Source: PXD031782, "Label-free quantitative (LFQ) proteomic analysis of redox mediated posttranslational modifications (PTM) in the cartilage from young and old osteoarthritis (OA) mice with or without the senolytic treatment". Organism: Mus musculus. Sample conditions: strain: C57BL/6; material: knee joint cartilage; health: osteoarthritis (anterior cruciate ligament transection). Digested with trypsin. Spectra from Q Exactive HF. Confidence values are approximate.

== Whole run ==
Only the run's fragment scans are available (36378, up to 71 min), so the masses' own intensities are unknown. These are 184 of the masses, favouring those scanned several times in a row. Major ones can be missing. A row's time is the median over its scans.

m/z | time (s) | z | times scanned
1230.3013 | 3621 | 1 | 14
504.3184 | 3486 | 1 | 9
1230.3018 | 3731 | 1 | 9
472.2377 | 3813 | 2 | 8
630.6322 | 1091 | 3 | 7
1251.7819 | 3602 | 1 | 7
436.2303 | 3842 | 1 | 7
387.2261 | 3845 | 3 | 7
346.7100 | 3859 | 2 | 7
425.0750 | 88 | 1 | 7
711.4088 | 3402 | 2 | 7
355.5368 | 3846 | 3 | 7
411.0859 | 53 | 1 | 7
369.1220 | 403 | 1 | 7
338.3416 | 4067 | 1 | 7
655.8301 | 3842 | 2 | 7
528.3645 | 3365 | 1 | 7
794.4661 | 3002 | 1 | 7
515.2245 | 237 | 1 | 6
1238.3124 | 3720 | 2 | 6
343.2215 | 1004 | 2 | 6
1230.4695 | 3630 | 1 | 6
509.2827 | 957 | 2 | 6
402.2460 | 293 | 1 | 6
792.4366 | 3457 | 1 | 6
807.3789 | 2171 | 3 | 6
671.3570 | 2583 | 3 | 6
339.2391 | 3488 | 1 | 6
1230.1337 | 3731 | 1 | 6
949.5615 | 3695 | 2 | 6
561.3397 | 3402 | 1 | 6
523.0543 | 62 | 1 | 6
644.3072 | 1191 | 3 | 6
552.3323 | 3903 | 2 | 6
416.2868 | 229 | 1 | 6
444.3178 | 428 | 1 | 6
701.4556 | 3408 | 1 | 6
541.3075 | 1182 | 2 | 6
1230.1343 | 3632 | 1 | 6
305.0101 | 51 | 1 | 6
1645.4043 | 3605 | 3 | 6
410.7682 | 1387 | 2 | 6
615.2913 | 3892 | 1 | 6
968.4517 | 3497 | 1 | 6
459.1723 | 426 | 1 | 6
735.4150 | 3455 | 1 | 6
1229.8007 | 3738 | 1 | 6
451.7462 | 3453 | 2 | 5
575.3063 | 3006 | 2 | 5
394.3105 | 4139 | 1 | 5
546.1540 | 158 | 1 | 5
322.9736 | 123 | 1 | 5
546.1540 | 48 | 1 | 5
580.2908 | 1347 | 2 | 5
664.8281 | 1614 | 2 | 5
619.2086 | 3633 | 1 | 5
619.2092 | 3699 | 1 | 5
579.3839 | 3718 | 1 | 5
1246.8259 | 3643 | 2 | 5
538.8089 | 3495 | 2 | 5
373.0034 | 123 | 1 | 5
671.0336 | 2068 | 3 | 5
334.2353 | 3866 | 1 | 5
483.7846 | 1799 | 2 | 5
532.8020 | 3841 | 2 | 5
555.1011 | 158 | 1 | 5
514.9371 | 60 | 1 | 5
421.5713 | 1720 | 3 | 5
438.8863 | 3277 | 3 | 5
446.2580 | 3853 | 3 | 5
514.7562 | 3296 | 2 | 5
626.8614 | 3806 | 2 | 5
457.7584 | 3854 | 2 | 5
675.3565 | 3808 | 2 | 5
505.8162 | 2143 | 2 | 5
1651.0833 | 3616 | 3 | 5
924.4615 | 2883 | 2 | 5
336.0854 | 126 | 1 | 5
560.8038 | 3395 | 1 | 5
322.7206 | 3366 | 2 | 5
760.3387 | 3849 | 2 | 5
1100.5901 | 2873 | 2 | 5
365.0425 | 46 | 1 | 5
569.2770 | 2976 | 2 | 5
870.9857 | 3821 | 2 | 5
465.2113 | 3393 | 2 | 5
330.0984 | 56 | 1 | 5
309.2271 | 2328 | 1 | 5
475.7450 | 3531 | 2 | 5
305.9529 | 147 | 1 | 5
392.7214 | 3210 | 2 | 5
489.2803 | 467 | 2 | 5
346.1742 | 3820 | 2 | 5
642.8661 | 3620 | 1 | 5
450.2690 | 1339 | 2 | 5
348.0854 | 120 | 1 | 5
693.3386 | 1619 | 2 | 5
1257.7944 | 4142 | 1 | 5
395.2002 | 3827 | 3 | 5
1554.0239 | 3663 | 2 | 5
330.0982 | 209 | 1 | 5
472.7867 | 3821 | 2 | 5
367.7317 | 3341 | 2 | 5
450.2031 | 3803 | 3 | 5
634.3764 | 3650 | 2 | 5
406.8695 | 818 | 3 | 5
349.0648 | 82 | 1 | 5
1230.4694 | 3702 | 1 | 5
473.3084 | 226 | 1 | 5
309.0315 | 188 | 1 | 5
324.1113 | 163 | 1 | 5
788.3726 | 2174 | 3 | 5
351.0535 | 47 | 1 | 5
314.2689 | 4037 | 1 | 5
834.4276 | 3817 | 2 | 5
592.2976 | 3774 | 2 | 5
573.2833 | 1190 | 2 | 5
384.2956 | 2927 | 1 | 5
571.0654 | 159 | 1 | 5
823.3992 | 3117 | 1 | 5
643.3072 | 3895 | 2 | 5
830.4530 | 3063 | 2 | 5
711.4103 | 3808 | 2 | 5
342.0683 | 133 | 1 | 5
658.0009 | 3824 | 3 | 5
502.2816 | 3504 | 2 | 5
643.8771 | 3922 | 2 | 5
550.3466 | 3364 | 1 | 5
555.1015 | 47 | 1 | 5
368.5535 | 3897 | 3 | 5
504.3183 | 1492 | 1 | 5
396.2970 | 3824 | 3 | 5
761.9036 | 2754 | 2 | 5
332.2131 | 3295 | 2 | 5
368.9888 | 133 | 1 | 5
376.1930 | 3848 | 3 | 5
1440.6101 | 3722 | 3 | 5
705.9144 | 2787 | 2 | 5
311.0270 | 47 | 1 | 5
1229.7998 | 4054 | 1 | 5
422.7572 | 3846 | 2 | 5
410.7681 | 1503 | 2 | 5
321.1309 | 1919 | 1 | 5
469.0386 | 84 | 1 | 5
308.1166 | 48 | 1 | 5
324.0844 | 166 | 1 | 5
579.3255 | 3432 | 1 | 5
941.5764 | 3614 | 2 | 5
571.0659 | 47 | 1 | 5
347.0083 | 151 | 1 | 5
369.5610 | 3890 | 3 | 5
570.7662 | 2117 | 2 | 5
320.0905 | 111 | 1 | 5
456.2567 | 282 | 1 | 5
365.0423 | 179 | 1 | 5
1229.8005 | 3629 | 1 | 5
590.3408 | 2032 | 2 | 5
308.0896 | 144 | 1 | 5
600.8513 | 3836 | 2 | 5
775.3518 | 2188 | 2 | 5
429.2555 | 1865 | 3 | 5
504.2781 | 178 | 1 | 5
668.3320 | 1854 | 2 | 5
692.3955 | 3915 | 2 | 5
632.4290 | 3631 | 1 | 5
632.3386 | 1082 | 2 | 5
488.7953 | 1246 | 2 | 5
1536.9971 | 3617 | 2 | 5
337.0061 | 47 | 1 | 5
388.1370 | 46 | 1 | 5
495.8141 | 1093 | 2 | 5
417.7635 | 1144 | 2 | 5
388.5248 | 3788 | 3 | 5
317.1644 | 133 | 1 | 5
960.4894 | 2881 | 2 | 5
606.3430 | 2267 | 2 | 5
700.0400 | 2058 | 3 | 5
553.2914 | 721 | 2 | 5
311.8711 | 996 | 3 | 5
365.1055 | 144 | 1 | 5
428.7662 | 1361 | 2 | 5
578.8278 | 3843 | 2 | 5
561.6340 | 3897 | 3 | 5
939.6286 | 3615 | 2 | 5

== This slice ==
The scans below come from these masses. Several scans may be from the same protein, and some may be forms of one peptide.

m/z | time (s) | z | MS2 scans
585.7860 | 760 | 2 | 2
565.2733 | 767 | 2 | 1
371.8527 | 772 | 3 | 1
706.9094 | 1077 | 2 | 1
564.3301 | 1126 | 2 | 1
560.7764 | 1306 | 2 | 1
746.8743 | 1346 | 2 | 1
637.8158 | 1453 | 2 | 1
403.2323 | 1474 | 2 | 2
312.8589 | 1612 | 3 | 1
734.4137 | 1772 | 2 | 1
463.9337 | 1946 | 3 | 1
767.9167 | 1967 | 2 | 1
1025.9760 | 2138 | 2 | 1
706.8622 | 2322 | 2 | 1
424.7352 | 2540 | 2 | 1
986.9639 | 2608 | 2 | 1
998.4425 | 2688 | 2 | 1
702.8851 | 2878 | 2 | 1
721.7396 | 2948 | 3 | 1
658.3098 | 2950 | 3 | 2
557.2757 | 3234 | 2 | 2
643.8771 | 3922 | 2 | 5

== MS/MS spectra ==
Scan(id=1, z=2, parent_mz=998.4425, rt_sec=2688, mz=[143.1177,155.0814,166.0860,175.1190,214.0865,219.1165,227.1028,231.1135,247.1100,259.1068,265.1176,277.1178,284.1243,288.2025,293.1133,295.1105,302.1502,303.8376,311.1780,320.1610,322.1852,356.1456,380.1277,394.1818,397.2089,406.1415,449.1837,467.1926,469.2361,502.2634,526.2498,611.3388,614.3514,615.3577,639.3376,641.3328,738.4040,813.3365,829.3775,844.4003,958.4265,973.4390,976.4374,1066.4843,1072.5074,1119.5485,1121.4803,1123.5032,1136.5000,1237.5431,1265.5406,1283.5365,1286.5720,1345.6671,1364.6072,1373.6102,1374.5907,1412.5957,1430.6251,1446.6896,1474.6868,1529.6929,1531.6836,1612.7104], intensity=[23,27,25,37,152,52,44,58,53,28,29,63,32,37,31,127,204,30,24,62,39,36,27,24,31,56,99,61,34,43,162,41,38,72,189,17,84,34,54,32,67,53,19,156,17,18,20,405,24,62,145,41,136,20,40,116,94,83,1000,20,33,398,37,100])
Marked peaks: 166.09 = y1 +F, 813.34 = y6, 1066.48 = y8 +PR, 1123.50 = y9 +G, 1286.57 = y10 +Y, 1373.61 = y11 +S, 1430.63 = y12 +G, 1529.69 = y13 +V, 320.16 = b3 +ATF, 467.19 = b4 +M[Oxidation], 277.12 = y2-H2O, 1412.60 = y12-H2O, 155.08 = b2-H2O, 302.15 = b3-H2O, 449.18 = b4-H2O, 502.26 = b5-CH4SO, 219.12 = M[Oxidation]V-CO internal, 227.10 = PE internal, 247.11 = M[Oxidation]V internal, 265.12 = EY-CO internal, 293.11 = EY internal, 295.11 = FM[Oxidation] internal, 356.15 = PEE internal, 394.18 = FM[Oxidation]V internal
Ranked matches:
- ATFM[Oxidation]VGSYGPRPEEYEF (99%)
Protein: Rho GDP-dissociation inhibitor 2 (Arhgdib, Q61599)

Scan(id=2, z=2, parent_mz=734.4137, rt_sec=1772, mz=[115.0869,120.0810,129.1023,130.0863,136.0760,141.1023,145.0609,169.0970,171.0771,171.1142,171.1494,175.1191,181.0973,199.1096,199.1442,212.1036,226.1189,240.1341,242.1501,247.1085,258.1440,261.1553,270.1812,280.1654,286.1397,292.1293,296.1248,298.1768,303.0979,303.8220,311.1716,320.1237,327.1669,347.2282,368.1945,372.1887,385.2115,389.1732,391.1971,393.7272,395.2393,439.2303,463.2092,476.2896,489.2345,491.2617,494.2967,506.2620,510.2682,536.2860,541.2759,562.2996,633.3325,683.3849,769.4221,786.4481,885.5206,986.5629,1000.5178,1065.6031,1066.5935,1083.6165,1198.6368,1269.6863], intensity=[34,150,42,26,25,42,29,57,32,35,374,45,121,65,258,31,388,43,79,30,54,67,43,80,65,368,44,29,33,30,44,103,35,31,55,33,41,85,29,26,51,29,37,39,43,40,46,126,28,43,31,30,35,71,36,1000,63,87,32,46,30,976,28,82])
Marked peaks: 175.12 = y1 +R, 786.45 = y7, 393.73 = y7²⁺, 885.52 = y8 +V, 986.56 = y9 +T, 1083.62 = y10 +P, 1198.64 = y11 +D, 1269.69 = y12 +A, 199.14 = b2 +VV, 270.18 = b3 +A, 385.21 = b4 +D, 769.42 = y7-NH3, 1065.60 = y10-H2O, 1066.59 = y10-NH3, 171.15 = a2, 171.11 = VA internal, 181.10 = PT-H2O internal, 199.11 = PT internal, 212.10 = PN internal, 280.17 = PTV-H2O internal, 286.14 = VAD internal, 298.18 = PTV internal, 311.17 = VPN internal
Ranked matches:
- VVADPTVPNVTVTR (99%)
Protein: Rho GDP-dissociation inhibitor 2 (Arhgdib, Q61599)

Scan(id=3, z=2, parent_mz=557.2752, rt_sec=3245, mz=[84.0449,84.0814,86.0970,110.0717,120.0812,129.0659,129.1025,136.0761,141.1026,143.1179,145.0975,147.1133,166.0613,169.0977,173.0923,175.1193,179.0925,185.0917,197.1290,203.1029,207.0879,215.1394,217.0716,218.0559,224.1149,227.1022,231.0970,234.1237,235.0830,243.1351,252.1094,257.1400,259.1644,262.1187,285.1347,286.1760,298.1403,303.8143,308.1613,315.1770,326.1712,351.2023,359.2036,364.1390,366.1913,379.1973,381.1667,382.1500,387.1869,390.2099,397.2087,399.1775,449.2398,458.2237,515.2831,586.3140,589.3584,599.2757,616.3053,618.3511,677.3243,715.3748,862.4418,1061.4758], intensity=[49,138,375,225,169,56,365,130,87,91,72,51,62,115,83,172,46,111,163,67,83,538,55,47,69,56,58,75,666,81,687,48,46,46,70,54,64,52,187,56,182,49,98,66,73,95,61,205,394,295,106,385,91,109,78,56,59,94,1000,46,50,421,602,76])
Marked peaks: 175.12 = y1 +R, 390.21 = y4 +AGS, 616.31 = y6 +PE, 715.37 = y7 +V, 862.44 = y8 +F, 252.11 = b2 +NH, 399.18 = b3 +F, 599.28 = y6-NH3, 235.08 = b2-NH3, 381.17 = b3-H2O, 382.15 = b3-NH3, 224.11 = a2, 129.07 = AG internal, 197.13 = VP internal, 227.10 = PE internal, 257.14 = HF-CO internal, 285.13 = HF internal, 298.14 = PEA internal, 308.16 = VPE-H2O internal, 326.17 = VPE internal, 397.21 = VPEA internal, 84.04 = immonium E-H2O, 110.07 = immonium H, 120.08 = immonium F
Ranked matches:
- NHFVPEAGSR (99%)
Protein: Collagen alpha-3(VI) chain (Col6a3, E9PWQ3)

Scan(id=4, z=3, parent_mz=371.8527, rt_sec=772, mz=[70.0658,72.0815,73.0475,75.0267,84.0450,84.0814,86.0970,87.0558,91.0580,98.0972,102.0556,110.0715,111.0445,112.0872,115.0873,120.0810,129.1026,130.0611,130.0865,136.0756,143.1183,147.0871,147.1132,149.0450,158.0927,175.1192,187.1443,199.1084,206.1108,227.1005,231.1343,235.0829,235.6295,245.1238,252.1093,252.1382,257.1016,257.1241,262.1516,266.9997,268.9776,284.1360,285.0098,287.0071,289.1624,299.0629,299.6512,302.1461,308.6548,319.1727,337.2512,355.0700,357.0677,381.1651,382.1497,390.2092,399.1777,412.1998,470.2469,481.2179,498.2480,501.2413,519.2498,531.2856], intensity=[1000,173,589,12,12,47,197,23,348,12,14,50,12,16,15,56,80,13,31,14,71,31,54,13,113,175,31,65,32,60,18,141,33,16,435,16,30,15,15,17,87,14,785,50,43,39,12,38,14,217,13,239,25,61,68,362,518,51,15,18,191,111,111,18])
Same neutral mass as scan 3, at another charge, but 41 min earlier. Recurring here: scan 3's b2, b3, y1 and y4.
Marked peaks: 175.12 = y1 +R, 262.15 = y2 +S, 319.17 = y3 +G, 390.21 = y4 +A, 519.25 = y5 +E, 308.65 = y6²⁺ +P, 252.11 = b2 +NH, 399.18 = b3 +F, 498.25 = b4 +V, 158.09 = y1-NH3, 245.12 = y2-NH3, 302.15 = y3-NH3, 501.24 = y5-H2O, 299.65 = y6-H2O²⁺, 235.08 = b2-NH3, 381.17 = b3-H2O, 382.15 = b3-NH3, 481.22 = b4-NH3, 87.06 = a1, 199.11 = PE-CO internal, 227.10 = PE internal, 70.07 = immonium P, 72.08 = immonium V, 84.05 = immonium E-H2O, 102.06 = immonium E, 110.07 = immonium H, 112.09 = immonium R-NH3, 120.08 = immonium F
Ranked matches:
- NHFVPEAGSR (99%)
Protein: Collagen alpha-3(VI) chain (Col6a3, E9PWQ3)

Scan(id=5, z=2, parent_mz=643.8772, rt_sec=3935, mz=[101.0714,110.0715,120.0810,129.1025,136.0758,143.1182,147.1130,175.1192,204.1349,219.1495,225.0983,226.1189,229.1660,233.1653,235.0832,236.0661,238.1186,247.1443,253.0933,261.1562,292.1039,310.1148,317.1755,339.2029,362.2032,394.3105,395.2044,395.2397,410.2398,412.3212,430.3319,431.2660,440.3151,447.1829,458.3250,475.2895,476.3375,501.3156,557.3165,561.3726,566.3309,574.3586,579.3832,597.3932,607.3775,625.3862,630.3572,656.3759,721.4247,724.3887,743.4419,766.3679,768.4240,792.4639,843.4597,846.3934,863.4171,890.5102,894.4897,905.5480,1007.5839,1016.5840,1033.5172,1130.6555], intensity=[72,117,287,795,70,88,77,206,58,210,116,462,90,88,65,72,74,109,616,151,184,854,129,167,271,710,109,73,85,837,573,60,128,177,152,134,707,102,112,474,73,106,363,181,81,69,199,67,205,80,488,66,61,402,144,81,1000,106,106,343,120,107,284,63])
Marked peaks: 147.11 = y1 +K, 204.13 = y2 +G, 261.16 = y3 +G, 362.20 = y4 +T, 475.29 = y5 +I, 574.36 = y6 +V, 721.42 = y7 +F, 792.46 = y8 +A, 905.55 = y9 +I, 1130.66 = y11 +PQ, 566.33 = b5, 1016.58 = y10-NH3, 557.32 = y11-NH3²⁺, 129.10 = a1, 339.20 = PQI internal, 410.24 = PQIA internal, 431.27 = IAFV internal, 656.38 = PQIAFV internal, 101.07 = immonium Q, 120.08 = immonium F
Ranked matches:
- [Carbamidomethyl]-VPQIAFVITGGK (90%)
Protein: Collagen alpha-3(VI) chain (Col6a3, E9PWQ3)

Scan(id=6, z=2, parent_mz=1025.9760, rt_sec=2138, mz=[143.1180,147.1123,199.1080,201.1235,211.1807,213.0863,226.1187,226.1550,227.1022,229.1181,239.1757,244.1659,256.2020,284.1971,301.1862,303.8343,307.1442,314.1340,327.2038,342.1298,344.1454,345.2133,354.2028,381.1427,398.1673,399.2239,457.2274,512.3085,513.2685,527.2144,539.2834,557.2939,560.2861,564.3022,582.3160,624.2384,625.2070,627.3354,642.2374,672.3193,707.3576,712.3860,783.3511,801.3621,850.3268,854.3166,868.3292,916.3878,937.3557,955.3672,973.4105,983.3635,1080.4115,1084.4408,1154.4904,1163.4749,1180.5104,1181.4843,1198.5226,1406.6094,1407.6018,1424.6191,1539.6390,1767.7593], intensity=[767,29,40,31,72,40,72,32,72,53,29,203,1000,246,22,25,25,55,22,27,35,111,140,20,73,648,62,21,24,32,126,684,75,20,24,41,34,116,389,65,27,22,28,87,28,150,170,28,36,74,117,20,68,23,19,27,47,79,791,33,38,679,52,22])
Marked peaks: 147.11 = y1 +K, 244.17 = y2 +P, 345.21 = y3 +T, 557.29 = y5 +PD, 672.32 = y6 +D, 801.36 = y7 +E, 916.39 = y8 +D, 973.41 = y9 +G, 1198.52 = y11 +PQ, 1424.62 = y13 +PE, 1539.64 = y14 +D, 1767.76 = y16 +DL, 284.20 = b2 +[Carbamidomethyl]-LL, 399.22 = b3 +D, 512.31 = b4 +L, 627.34 = b5 +D, 226.16 = y2-H2O, 327.20 = y3-H2O, 539.28 = y5-H2O, 783.35 = y7-H2O, 1084.44 = y10-NH3, 1180.51 = y11-H2O, 1406.61 = y13-H2O, 1407.60 = y13-NH3, 143.12 = a1, 256.20 = a2, 199.11 = TP internal, 201.12 = LD-CO internal, 213.09 = DP internal, 226.12 = PQ internal, 227.10 = PE internal, 229.12 = LD internal, 314.13 = PDT internal, 342.13 = DPE internal, 344.15 = DLD internal, 398.17 = PQGD internal, 457.23 = LDLD internal, 642.24 = PQGDED internal
Ranked matches:
- [Carbamidomethyl]-LLDLDPEPQGDEDPDTPK (70%)
Protein: Cathelicidin antimicrobial peptide (Camp, P51437), if the peptide is right

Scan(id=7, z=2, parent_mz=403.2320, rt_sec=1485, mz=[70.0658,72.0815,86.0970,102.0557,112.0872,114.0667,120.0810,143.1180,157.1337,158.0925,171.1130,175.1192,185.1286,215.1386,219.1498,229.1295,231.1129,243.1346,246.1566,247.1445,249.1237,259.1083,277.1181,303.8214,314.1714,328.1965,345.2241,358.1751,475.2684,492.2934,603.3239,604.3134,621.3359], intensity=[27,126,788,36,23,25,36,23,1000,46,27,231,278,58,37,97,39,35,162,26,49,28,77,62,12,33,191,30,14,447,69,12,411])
Marked peaks: 175.12 = y1 +R, 246.16 = y2 +A, 345.22 = y3 +V, 492.29 = y4 +F, 621.34 = y5 +E, 185.13 = b2 +AL, 314.17 = b3 +E, 158.09 = y1-NH3, 229.13 = y2-NH3, 328.20 = y3-NH3, 475.27 = y4-NH3, 603.32 = y5-H2O, 604.31 = y5-NH3, 157.13 = a2, 143.12 = VA-CO internal, 171.11 = VA internal, 215.14 = LE-CO internal, 219.15 = FV-CO internal, 243.13 = LE internal, 247.14 = FV internal, 249.12 = EF-CO internal, 259.11 = EF-H2O internal, 277.12 = EF internal, 72.08 = immonium V, 86.10 = immonium L/I, 102.06 = immonium E, 112.09 = immonium R-NH3, 120.08 = immonium F
Ranked matches:
- ALEFVAR (99%)
Protein: Collagen alpha-3(VI) chain (Col6a3, E9PWQ3)

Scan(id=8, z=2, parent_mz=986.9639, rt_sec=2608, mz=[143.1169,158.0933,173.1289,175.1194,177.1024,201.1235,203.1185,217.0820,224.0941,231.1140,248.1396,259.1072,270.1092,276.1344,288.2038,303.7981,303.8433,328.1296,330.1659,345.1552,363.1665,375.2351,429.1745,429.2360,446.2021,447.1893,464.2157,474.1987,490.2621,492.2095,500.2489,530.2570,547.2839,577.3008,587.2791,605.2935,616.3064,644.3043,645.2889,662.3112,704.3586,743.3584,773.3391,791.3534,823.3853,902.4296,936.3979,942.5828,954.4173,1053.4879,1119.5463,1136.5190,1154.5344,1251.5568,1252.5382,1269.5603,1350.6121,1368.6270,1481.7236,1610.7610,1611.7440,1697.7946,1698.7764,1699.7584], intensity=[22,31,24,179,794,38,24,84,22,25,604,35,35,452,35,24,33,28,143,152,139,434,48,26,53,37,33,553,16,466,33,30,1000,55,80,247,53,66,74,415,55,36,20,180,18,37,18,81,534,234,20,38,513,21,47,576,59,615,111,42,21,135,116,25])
Marked peaks: 175.12 = y1 +R, 288.20 = y2 +I, 375.24 = y3 +S, 490.26 = y4 +D, 547.28 = y5 +G, 662.31 = y6 +D, 791.35 = y7 +E, 954.42 = y8 +Y, 1053.49 = y9 +V, 1154.53 = y10 +T, 1269.56 = y11 +D, 1368.63 = y12 +V, 1481.72 = y13 +I, 1610.76 = y14 +E, 1697.79 = y15 +S, 276.13 = b2 +[Carbamidomethyl]-FA, 363.17 = b3 +S, 492.21 = b4 +E, 605.29 = b5 +I, 704.36 = b6 +V, 158.09 = y1-NH3, 530.26 = y5-NH3, 644.30 = y6-H2O, 645.29 = y6-NH3, 773.34 = y7-H2O, 936.40 = y8-H2O, 1136.52 = y10-H2O, 1251.56 = y11-H2O, 1252.54 = y11-NH3, 1350.61 = y12-H2O, 345.16 = b3-H2O, 474.20 = b4-H2O, 587.28 = b5-H2O, 902.43 = b8-H2O, 177.10 = a1, 248.14 = a2, 464.22 = a4, 577.30 = a5, 173.13 = TV-CO internal, 201.12 = TV internal, 217.08 = SE internal, 330.17 = SEI internal, 429.24 = SEIV internal
Ranked matches:
- [Carbamidomethyl]-FASEIVDTVYEDGDSIR (65%)
Protein: Collagen alpha-3(VI) chain (Col6a3, E9PWQ3), if the peptide is right

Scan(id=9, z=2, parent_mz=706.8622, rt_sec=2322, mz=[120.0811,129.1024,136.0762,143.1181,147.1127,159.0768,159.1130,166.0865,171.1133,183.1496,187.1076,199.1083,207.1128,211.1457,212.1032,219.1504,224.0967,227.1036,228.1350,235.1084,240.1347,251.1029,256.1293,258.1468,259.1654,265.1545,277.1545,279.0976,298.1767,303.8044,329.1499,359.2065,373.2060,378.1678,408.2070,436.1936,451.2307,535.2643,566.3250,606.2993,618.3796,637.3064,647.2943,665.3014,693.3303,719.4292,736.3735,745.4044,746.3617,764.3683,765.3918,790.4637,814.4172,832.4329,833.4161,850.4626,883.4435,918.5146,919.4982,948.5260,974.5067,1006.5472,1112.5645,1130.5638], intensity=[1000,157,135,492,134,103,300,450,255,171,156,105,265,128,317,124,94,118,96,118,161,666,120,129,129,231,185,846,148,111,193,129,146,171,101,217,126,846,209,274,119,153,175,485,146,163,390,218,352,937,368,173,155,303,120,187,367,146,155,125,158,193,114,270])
Marked peaks: 166.09 = y1 +F, 265.15 = y2 +V, 159.08 = b2 +AS, 665.30 = b7, 764.37 = b8 +V, 974.51 = b10 +PL, 535.26 = y10-NH3²⁺, 212.10 = b3-H2O, 647.29 = b7-H2O, 746.36 = b8-H2O, 1130.56 = b12-H2O, 637.31 = a7, 736.37 = a8, 256.13 = SAP internal, 298.18 = PLS internal, 436.19 = PNSH internal, 120.08 = immonium F
Ranked matches:
- ASAPNSHVPLSSVF (90%)
Protein: Eosinophil peroxidase (Epx, P49290)

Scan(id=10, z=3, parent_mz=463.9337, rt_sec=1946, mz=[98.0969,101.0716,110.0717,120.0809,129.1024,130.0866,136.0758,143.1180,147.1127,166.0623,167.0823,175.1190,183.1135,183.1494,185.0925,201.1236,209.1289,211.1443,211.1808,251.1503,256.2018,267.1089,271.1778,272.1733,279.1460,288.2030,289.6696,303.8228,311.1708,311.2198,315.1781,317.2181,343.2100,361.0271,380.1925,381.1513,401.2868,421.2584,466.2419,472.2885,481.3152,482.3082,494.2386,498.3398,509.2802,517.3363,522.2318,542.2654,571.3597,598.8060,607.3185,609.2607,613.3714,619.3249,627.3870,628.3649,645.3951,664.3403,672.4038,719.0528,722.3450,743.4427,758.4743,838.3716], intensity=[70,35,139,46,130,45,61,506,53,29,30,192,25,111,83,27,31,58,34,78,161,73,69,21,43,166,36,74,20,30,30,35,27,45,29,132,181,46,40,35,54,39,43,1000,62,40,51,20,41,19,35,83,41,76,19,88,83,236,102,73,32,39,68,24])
Marked peaks: 175.12 = y1 +R, 288.20 = y2 +L, 401.29 = y3 +I, 498.34 = y4 +P, 613.37 = y5 +D, 421.26 = b3 +[Carbamidomethyl]-IIH, 607.32 = b5 +EG, 664.34 = b6 +G, 271.18 = y2-NH3, 481.32 = y4-NH3, 143.12 = a1, 256.20 = a2, 183.15 = PI-CO internal, 211.14 = PI internal, 251.15 = IH internal, 267.11 = HE internal, 380.19 = IHE internal, 381.15 = HEGG internal, 110.07 = immonium H
Ranked matches:
- [Carbamidomethyl]-IIHEGGIDPILR (65%)
- IIH[Carbamidomethyl]EGGIDPILR (5%)
Same sequence; the site is what is uncertain.
Protein: Eosinophil peroxidase (Epx, P49290), if the peptide is right

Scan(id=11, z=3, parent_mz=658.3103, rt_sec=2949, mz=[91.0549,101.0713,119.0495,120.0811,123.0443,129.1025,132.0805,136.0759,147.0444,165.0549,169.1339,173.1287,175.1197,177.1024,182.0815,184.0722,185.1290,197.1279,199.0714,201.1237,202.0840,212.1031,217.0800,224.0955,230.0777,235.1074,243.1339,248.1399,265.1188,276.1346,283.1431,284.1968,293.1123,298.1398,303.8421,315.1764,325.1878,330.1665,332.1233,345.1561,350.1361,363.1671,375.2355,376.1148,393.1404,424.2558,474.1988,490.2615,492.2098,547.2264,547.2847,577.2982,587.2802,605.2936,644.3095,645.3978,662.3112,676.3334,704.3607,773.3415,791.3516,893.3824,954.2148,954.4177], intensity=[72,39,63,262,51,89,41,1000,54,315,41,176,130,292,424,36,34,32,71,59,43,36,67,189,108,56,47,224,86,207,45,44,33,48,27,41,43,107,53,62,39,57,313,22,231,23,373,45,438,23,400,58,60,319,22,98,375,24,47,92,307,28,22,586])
Marked peaks: 175.12 = y1 +R, 375.24 = y3 +SI, 490.26 = y4 +D, 547.28 = y5 +G, 662.31 = y6 +D, 791.35 = y7 +E, 954.42 = y8 +Y, 276.13 = b2 +[Carbamidomethyl]-FA, 363.17 = b3 +S, 492.21 = b4 +E, 605.29 = b5 +I, 704.36 = b6 +V, 773.34 = y7-H2O, 345.16 = b3-H2O, 474.20 = b4-H2O, 587.28 = b5-H2O, 177.10 = a1, 248.14 = a2, 577.30 = a5, 173.13 = TV-CO internal, 199.07 = SE-H2O internal, 201.12 = TV internal, 217.08 = SE internal, 243.13 = EI internal, 265.12 = YE-CO internal, 293.11 = YE internal, 330.17 = SEI internal, 120.08 = immonium F, 136.08 = immonium Y
Ranked matches:
- [Carbamidomethyl]-FASEIVDTVYEDGDSIR (75%)
Protein: Collagen alpha-3(VI) chain (Col6a3, E9PWQ3), if the peptide is right

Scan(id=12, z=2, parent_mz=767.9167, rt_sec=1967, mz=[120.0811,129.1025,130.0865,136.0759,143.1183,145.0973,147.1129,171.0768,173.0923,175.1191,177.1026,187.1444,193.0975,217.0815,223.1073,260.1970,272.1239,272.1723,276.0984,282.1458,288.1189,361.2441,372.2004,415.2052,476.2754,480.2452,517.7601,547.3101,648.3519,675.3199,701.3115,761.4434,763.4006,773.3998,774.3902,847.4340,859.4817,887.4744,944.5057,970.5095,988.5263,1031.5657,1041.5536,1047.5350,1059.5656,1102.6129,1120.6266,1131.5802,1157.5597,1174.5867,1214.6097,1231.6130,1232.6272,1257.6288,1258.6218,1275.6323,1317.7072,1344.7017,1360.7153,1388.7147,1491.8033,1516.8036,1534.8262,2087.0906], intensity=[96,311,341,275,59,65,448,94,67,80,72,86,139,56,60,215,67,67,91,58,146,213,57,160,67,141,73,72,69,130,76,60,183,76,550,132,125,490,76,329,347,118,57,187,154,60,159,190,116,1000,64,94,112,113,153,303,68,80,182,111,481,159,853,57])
Marked peaks: 147.11 = y1 +K, 260.20 = y2 +L, 361.24 = y3 +T, 476.28 = y4 +D, 547.31 = y5 +A, 648.35 = y6 +T, 761.44 = y7 +L, 1120.63 = y10 +PYV, 415.21 = b3 +[Carbamyl]-SQR, 675.32 = b5 +PY, 774.39 = b6 +V, 887.47 = b7 +L, 988.53 = b8 +T, 1059.57 = b9 +A, 1174.59 = b10 +D, 1275.63 = b11 +T, 1388.71 = b12 +L, 129.10 = y1-H2O, 130.09 = y1-NH3, 1102.61 = y10-H2O, 970.51 = b8-H2O, 1041.55 = b9-H2O, 1157.56 = b10-NH3, 1257.63 = b11-H2O, 859.48 = a7, 1031.57 = a9, 1360.72 = a12, 1534.83 = p, 145.10 = TA-CO internal, 173.09 = TA internal, 217.08 = DT internal, 288.12 = TAD internal, 136.08 = immonium Y, 1258.62 = b11-H2O iso1
Ranked matches:
- [Carbamyl]-SQRPYVLTADTLK (80%)
Protein: Collagen alpha-3(VI) chain (Col6a3, E9PWQ3), if the peptide is right

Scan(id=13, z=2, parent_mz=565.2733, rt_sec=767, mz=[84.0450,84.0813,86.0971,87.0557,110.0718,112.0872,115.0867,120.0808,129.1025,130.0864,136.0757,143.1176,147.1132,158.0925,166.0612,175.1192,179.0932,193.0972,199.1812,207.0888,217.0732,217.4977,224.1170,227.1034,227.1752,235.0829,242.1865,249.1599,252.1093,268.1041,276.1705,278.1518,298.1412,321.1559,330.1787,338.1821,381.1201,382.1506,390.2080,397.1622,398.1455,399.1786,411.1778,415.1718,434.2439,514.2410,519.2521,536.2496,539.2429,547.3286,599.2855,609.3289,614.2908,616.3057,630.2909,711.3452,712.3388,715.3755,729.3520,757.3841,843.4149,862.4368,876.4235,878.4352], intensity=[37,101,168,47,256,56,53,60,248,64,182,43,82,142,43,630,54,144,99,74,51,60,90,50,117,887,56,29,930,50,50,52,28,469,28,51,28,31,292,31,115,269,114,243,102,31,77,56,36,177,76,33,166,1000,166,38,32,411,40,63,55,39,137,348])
Marked peaks: none made
Ranked matches: none found

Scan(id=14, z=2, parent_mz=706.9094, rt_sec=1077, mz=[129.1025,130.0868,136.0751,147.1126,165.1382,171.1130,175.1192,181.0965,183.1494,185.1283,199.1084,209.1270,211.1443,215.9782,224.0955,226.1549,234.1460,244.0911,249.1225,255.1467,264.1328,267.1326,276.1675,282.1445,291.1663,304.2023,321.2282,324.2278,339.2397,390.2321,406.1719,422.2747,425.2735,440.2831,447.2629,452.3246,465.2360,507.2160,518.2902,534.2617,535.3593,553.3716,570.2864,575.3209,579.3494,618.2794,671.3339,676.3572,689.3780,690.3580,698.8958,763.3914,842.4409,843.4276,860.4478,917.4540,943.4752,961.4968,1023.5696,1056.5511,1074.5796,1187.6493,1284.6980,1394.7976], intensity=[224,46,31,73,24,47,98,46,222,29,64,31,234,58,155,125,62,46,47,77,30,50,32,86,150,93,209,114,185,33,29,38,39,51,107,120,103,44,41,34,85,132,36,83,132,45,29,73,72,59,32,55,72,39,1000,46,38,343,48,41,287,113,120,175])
Marked peaks: 147.11 = y1 +K, 234.15 = y2 +S, 291.17 = y3 +G, 390.23 = y4 +V, 447.26 = y5 +G, 518.29 = y6 +A, 575.32 = y7 +G, 676.36 = y8 +T, 763.39 = y9 +S, 860.45 = y10 +P, 961.50 = y11 +T, 1074.58 = y12 +L, 1187.65 = y13 +I, 1284.70 = y14 +P, 226.15 = b2 +KP, 339.24 = b3 +I, 452.32 = b4 +L, 553.37 = b5 +T, 1023.57 = b11, 129.10 = y1-H2O, 130.09 = y1-NH3, 842.44 = y10-H2O, 843.43 = y10-NH3, 943.48 = y11-H2O, 1056.55 = y12-H2O, 209.13 = b2-NH3, 321.23 = b3-H2O, 535.36 = b5-H2O, 171.11 = TP-CO internal, 181.10 = TP-H2O internal, 183.15 = PI-CO internal, 199.11 = TP internal, 211.14 = PI internal, 324.23 = PIL internal, 425.27 = PILT internal
Ranked matches:
- KPILTPSTGAGVGSK (99%)
Protein: Collagen alpha-3(VI) chain (Col6a3, E9PWQ3)

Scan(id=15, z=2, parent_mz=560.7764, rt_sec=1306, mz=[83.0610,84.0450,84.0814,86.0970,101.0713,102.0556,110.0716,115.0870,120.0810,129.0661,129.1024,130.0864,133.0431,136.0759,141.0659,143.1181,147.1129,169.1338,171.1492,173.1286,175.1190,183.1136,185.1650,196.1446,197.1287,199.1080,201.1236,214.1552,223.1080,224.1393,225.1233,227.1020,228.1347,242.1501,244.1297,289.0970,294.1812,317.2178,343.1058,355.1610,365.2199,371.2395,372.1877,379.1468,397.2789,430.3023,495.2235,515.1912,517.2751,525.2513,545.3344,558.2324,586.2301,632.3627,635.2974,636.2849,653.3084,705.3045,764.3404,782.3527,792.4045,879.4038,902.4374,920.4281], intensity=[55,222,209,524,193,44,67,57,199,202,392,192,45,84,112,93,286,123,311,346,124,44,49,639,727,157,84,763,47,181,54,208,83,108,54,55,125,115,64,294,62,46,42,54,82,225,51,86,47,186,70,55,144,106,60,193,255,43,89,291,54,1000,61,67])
Marked peaks: 147.11 = y1 +K, 294.18 = y2 +F, 365.22 = y3 +A, 525.25 = y4 +C[Carbamidomethyl], 653.31 = y5 +Q, 782.35 = y6 +E, 879.40 = y7 +P, 242.15 = b2 +QL, 129.10 = y1-H2O, 130.09 = y1-NH3, 636.28 = y5-NH3, 764.34 = y6-H2O, 224.14 = b2-H2O, 225.12 = b2-NH3, 101.07 = a1, 214.16 = a2, 199.11 = PE-CO internal, 227.10 = PE internal, 289.10 = QC[Carbamidomethyl] internal, 355.16 = PEQ internal, 379.15 = C[Carbamidomethyl]AF internal, 515.19 = PEQC[Carbamidomethyl] internal, 586.23 = PEQC[Carbamidomethyl]A internal, 84.05 = immonium E-H2O, 84.08 = immonium K-NH3, 86.10 = immonium L/I, 102.06 = immonium E, 120.08 = immonium F, 133.04 = immonium C(cam)
Ranked matches:
- QLPEQC[Carbamidomethyl]AFK (99%)
Protein: Cathelicidin antimicrobial peptide (Camp, P51437)

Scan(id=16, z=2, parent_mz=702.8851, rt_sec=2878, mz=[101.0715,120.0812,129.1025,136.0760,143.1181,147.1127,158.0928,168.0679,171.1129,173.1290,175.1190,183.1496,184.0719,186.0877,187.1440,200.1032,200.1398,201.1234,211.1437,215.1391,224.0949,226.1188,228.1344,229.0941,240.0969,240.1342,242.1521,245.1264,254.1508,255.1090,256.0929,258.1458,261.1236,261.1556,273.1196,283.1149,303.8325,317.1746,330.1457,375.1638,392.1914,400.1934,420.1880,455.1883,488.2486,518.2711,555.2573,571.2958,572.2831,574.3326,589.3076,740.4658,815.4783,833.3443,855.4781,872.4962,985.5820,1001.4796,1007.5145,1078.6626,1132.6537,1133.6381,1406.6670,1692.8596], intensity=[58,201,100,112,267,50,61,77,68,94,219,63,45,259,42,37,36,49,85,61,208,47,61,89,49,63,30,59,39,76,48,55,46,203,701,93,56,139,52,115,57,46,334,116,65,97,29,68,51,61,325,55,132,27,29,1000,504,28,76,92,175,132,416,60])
Marked peaks: 175.12 = y1 +R, 518.27 = y4 +TNQ, 589.31 = y5 +A, 815.48 = y7 +LL, 872.50 = y8 +G, 985.58 = y9 +L, 1132.65 = y10 +F, 273.12 = b2 +[Carbamidomethyl]-TN, 420.19 = b3 +F, 158.09 = y1-NH3, 400.19 = y3-NH3, 571.30 = y5-H2O, 855.48 = y8-NH3, 255.11 = b2-H2O, 256.09 = b2-NH3, 572.28 = b5-H2O, 245.13 = a2, 392.19 = a3, 143.12 = LG-CO internal, 171.11 = LG internal, 101.07 = immonium Q, 120.08 = immonium F
Ranked matches:
- [Carbamidomethyl]-TNFLGLLATNQR (65%)
Protein: Eosinophil peroxidase (Epx, P49290), if the peptide is right

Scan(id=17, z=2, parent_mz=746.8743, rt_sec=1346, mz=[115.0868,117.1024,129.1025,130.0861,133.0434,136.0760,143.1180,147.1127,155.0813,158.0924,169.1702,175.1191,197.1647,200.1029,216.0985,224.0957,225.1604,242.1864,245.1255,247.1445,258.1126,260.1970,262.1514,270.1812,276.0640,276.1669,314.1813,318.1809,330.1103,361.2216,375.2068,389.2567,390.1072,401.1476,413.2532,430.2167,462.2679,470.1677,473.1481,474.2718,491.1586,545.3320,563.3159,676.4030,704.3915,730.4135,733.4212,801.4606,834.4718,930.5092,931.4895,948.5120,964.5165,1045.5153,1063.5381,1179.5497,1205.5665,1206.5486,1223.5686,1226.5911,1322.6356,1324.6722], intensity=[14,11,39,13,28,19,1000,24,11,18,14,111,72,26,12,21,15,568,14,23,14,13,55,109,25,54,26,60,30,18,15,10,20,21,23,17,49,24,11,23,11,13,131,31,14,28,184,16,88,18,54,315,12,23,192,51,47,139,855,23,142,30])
Marked peaks: 175.12 = y1 +R, 262.15 = y2 +S, 361.22 = y3 +V, 462.27 = y4 +T, 563.32 = y5 +T, 676.40 = y6 +I, 733.42 = y7 +G, 834.47 = y8 +T, 948.51 = y9 +N, 1063.54 = y10 +D, 1223.57 = y11 +C[Carbamidomethyl], 1322.64 = y12 +V, 270.18 = b2 +[Carbamidomethyl]-IV, 430.22 = b3 +C[Carbamidomethyl], 158.09 = y1-NH3, 245.13 = y2-NH3, 930.51 = y9-H2O, 931.49 = y9-NH3, 1205.57 = y11-H2O, 1206.55 = y11-NH3, 143.12 = a1, 242.19 = a2, 216.10 = NT internal, 276.06 = C[Carbamidomethyl]D internal, 390.11 = C[Carbamidomethyl]DN internal, 491.16 = C[Carbamidomethyl]DNT internal, 133.04 = immonium C(cam)
Ranked matches:
- [Carbamidomethyl]-IVC[Carbamidomethyl]DNTGITTVSR (80%)
Protein: Eosinophil peroxidase (Epx, P49290), if the peptide is right

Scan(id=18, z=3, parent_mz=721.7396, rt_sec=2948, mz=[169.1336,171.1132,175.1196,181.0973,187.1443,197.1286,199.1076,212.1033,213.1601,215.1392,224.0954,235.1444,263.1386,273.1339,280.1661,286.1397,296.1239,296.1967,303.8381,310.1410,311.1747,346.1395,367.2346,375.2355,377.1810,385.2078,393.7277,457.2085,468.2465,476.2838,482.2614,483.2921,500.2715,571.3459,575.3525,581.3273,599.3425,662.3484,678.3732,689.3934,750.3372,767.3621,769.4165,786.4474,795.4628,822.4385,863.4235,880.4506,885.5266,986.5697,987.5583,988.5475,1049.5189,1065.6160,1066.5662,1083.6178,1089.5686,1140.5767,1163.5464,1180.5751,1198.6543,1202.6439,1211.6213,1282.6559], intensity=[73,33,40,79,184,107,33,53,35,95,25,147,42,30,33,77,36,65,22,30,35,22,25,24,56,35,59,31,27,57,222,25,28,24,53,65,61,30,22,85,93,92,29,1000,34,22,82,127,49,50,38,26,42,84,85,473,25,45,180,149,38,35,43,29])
Compared with scan 2, the neutral mass is about 695.38 Da heavier. Recurring here: that scan's y1, y7, y7²⁺, y9, y10 and y11.
Marked peaks: 175.12 = y1 +R, 375.24 = y3 +VT, 476.28 = y4 +T, 575.35 = y5 +V, 689.39 = y6 +N, 786.45 = y7 +P, 393.73 = y7²⁺, 986.57 = y9 +TV, 1083.62 = y10 +P, 1198.65 = y11 +D, 215.14 = b2 +TL, 500.27 = b5 +LGD, 599.34 = b6 +V, 795.46 = b8 +PV, 769.42 = y7-NH3, 1065.62 = y10-H2O, 197.13 = b2-H2O, 367.23 = b4-H2O, 482.26 = b5-H2O, 581.33 = b6-H2O, 187.14 = a2, 571.35 = a6, 171.11 = LG internal, 181.10 = PT-H2O internal, 199.11 = PT internal, 212.10 = PN internal, 286.14 = LGD internal, 296.20 = VPV internal, 311.17 = VPN internal, 385.21 = LGDV internal
Ranked matches:
- TLLGDVPVVADPTVPNVTVTR (99%)
Protein: Rho GDP-dissociation inhibitor 2 (Arhgdib, Q61599)

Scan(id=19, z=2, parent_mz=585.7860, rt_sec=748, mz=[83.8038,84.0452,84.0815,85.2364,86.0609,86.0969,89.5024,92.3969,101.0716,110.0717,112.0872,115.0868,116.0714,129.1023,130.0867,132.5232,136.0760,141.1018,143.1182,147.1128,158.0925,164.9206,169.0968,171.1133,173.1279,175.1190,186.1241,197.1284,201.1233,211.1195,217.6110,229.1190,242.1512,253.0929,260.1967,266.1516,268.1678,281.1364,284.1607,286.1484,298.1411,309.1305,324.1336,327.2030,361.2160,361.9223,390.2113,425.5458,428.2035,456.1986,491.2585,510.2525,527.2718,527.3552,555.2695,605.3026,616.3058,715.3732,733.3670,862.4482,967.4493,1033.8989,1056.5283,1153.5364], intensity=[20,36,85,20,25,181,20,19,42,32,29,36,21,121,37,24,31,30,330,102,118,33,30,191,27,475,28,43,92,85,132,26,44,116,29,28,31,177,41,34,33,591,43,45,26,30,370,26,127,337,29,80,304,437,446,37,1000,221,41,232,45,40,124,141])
Relative to scan 4, this peptide measures about 57.02 Da heavier. The peaks in common include that scan's y1 and y4. Moved by the same mass: that scan's b2 to 309.13, b3 to 456.20, b4 to 555.27.
Marked peaks: 175.12 = y1 +R, 390.21 = y4 +AGS, 616.31 = y6 +PE, 715.37 = y7 +V, 862.45 = y8 +F, 309.13 = b2 +[Carbamidomethyl]-NH, 456.20 = b3 +F, 555.27 = b4 +V, 158.09 = y1-NH3, 281.14 = a2, 428.20 = a3, 527.27 = a4, 197.13 = VP internal, 298.14 = PEA internal, 84.05 = immonium E-H2O, 110.07 = immonium H, 112.09 = immonium R-NH3
Ranked matches:
- [Carbamidomethyl]-NHFVPEAGSR (55%)
- NH[Carbamidomethyl]FVPEAGSR (35%)
Same sequence; the site is what is uncertain.
Protein: Collagen alpha-3(VI) chain (Col6a3, E9PWQ3)

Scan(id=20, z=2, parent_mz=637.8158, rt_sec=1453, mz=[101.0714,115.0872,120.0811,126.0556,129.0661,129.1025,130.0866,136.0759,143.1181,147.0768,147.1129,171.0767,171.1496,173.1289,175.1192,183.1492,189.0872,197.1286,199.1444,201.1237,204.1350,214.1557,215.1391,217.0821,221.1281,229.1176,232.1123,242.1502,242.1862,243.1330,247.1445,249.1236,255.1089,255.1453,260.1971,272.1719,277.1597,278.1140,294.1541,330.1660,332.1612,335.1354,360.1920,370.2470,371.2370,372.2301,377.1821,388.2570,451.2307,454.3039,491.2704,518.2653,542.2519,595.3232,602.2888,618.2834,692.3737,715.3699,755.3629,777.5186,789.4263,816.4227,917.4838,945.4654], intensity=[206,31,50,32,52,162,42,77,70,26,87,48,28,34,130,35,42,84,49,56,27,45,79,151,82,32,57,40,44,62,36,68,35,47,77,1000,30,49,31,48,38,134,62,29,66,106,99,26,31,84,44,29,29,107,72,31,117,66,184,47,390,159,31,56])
Marked peaks: 175.12 = y1 +R, 272.17 = y2 +P, 602.29 = y5 +TND, 715.37 = y6 +I, 816.42 = y7 +T, 945.47 = y8 +Q[Deamidated], 217.08 = b2 +TD, 330.17 = b3 +L, 255.15 = y2-NH3, 542.25 = b5-H2O, 189.09 = a2
Ranked matches:
- TDLQ[Deamidated]TITNDPR (99%)
Protein: Collagen alpha-3(VI) chain (Col6a3, E9PWQ3)

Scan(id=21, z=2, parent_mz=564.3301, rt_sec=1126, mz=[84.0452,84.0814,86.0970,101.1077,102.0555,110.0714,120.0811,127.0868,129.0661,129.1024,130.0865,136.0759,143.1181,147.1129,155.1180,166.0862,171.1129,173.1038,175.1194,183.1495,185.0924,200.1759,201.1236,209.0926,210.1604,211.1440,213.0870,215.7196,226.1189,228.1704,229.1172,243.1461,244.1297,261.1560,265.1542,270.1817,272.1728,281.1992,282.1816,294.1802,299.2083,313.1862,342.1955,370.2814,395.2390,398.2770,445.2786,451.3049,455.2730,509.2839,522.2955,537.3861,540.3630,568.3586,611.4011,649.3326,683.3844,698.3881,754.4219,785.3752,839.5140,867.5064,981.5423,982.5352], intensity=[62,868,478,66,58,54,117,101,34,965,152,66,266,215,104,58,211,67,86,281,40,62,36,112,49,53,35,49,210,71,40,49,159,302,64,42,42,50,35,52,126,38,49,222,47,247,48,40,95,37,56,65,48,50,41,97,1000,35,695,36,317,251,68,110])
Marked peaks: 147.11 = y1 +K, 261.16 = y2 +N, 445.28 = y4 +AI, 455.27 = b3 +[Carbamidomethyl]-RQI, 568.36 = b4 +I, 683.38 = b5 +D, 342.20 = b5²⁺, 754.42 = b6 +A, 867.51 = b7 +I, 981.54 = b8 +N, 129.10 = y1-H2O, 130.09 = y1-NH3, 243.15 = y2-H2O, 244.13 = y2-NH3, 540.36 = a4, 839.51 = a7, 84.05 = immonium Q-NH3, 84.08 = immonium K-NH3, 86.10 = immonium L/I, 101.11 = immonium K
Ranked matches:
- [Carbamidomethyl]-RQIIDAINK (60%)
Protein: Collagen alpha-3(VI) chain (Col6a3, E9PWQ3), if the peptide is right

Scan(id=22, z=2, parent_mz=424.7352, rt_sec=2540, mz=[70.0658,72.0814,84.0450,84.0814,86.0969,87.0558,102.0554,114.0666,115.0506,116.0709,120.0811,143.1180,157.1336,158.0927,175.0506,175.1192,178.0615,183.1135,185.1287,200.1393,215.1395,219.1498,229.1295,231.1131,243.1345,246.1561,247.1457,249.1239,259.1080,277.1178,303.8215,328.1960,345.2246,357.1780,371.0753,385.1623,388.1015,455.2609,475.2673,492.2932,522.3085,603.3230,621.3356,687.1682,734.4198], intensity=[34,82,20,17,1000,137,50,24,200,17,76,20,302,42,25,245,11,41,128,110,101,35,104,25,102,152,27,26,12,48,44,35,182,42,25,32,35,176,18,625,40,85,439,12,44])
Against scan 7, the neutral mass is about 43.01 Da heavier. The peaks in common include scan 7's y1, y2, y3, y4 and y5. Moved by the same mass: that scan's b3 to 357.18.
Marked peaks: 175.12 = y1 +R, 246.16 = y2 +A, 345.22 = y3 +V, 492.29 = y4 +F, 621.34 = y5 +E, 734.42 = y6 +L, 115.05 = b1 +[Carbamyl]-A, 357.18 = b3 +LE, 158.09 = y1-NH3, 229.13 = y2-NH3, 328.20 = y3-NH3, 475.27 = y4-NH3, 87.06 = a1, 200.14 = a2, 215.14 = LE-CO internal, 219.15 = FV-CO internal, 243.13 = LE internal, 247.15 = FV internal, 249.12 = EF-CO internal, 259.11 = EF-H2O internal, 277.12 = EF internal, 72.08 = immonium V, 84.05 = immonium E-H2O, 86.10 = immonium L/I, 102.06 = immonium E, 120.08 = immonium F
Ranked matches:
- [Carbamyl]-ALEFVAR (90%)
Protein: Collagen alpha-3(VI) chain (Col6a3, E9PWQ3)

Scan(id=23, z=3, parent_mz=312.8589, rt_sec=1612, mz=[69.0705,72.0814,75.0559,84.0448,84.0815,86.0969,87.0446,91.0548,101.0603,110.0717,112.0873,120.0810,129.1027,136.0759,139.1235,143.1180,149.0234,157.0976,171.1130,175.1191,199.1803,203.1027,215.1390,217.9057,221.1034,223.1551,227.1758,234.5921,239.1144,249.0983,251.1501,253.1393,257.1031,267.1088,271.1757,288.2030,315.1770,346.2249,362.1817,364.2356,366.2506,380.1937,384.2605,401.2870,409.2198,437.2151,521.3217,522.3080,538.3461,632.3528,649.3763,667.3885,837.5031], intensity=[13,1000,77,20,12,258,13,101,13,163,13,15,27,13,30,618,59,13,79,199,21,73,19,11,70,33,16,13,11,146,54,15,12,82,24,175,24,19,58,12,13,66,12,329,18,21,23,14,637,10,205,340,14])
Marked peaks: 175.12 = y1 +R, 288.20 = y2 +L, 401.29 = y3 +L, 538.35 = y4 +H, 667.39 = y5 +E, 157.10 = b2 +VG, 271.18 = y2-NH3, 384.26 = y3-NH3, 521.32 = y4-NH3, 129.10 = a2, 143.12 = GI-CO internal, 171.11 = GI internal, 199.18 = LL-CO internal, 223.16 = HL-CO internal, 227.18 = LL internal, 239.11 = EH-CO internal, 249.10 = EH-H2O internal, 251.15 = HL internal, 267.11 = EH internal, 362.18 = IEH-H2O internal, 364.24 = HLL internal, 380.19 = IEH internal, 437.22 = GIEH internal, 72.08 = immonium V, 84.04 = immonium E-H2O, 86.10 = immonium L/I, 110.07 = immonium H, 112.09 = immonium R-NH3
Ranked matches:
- VGIEHLLR (99%)
Protein: Collagen alpha-3(VI) chain (Col6a3, E9PWQ3)

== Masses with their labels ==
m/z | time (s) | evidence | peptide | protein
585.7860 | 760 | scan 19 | [Carbamidomethyl]-NHFVPEAGSR (site uncertain) | Col6a3
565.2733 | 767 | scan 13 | unlabelled | -
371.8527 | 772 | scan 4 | NHFVPEAGSR | Col6a3
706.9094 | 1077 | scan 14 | KPILTPSTGAGVGSK | Col6a3
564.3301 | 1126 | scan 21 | [Carbamidomethyl]-RQIIDAINK (uncertain) | Col6a3, if the peptide is right
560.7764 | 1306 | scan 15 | QLPEQC[Carbamidomethyl]AFK | Camp
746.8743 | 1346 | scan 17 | [Carbamidomethyl]-IVC[Carbamidomethyl]DNTGITTVSR (uncertain) | Epx, if the peptide is right
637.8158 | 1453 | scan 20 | TDLQ[Deamidated]TITNDPR | Col6a3
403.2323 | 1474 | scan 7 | ALEFVAR | Col6a3
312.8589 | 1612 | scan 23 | VGIEHLLR | Col6a3
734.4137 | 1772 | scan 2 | VVADPTVPNVTVTR | Arhgdib
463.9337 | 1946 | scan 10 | [Carbamidomethyl]-IIHEGGIDPILR (uncertain) | Epx, if the peptide is right
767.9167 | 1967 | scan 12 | [Carbamyl]-SQRPYVLTADTLK (uncertain) | Col6a3, if the peptide is right
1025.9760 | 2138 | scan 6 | [Carbamidomethyl]-LLDLDPEPQGDEDPDTPK (uncertain) | Camp, if the peptide is right
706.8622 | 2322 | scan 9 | ASAPNSHVPLSSVF | Epx
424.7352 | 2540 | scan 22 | [Carbamyl]-ALEFVAR | Col6a3
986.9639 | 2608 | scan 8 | [Carbamidomethyl]-FASEIVDTVYEDGDSIR (uncertain) | Col6a3, if the peptide is right
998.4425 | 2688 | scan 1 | ATFM[Oxidation]VGSYGPRPEEYEF | Arhgdib
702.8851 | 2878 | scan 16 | [Carbamidomethyl]-TNFLGLLATNQR (uncertain) | Epx, if the peptide is right
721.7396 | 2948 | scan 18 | TLLGDVPVVADPTVPNVTVTR | Arhgdib
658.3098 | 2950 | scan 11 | [Carbamidomethyl]-FASEIVDTVYEDGDSIR (uncertain) | Col6a3, if the peptide is right
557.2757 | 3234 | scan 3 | NHFVPEAGSR | Col6a3
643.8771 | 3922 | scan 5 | [Carbamidomethyl]-VPQIAFVITGGK | Col6a3

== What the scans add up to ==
- Scans 1, 2 and 18: 3 peptides of Rho GDP-dissociation inhibitor 2 (Arhgdib, Q61599). These scans cover residues 50-70 and 138-154 of its 200 residues.
- Scans 3, 4, 5, 7, 14, 19, 20, 22 and 23: 6 peptides of Collagen alpha-3(VI) chain (Col6a3, E9PWQ3). These scans cover residues 1214-1228, 1516-1522, 1578-1588, 1718-1735 and 1740-1751 of its 3284 residues. Scans 8, 11, 12 and 21 may belong here too.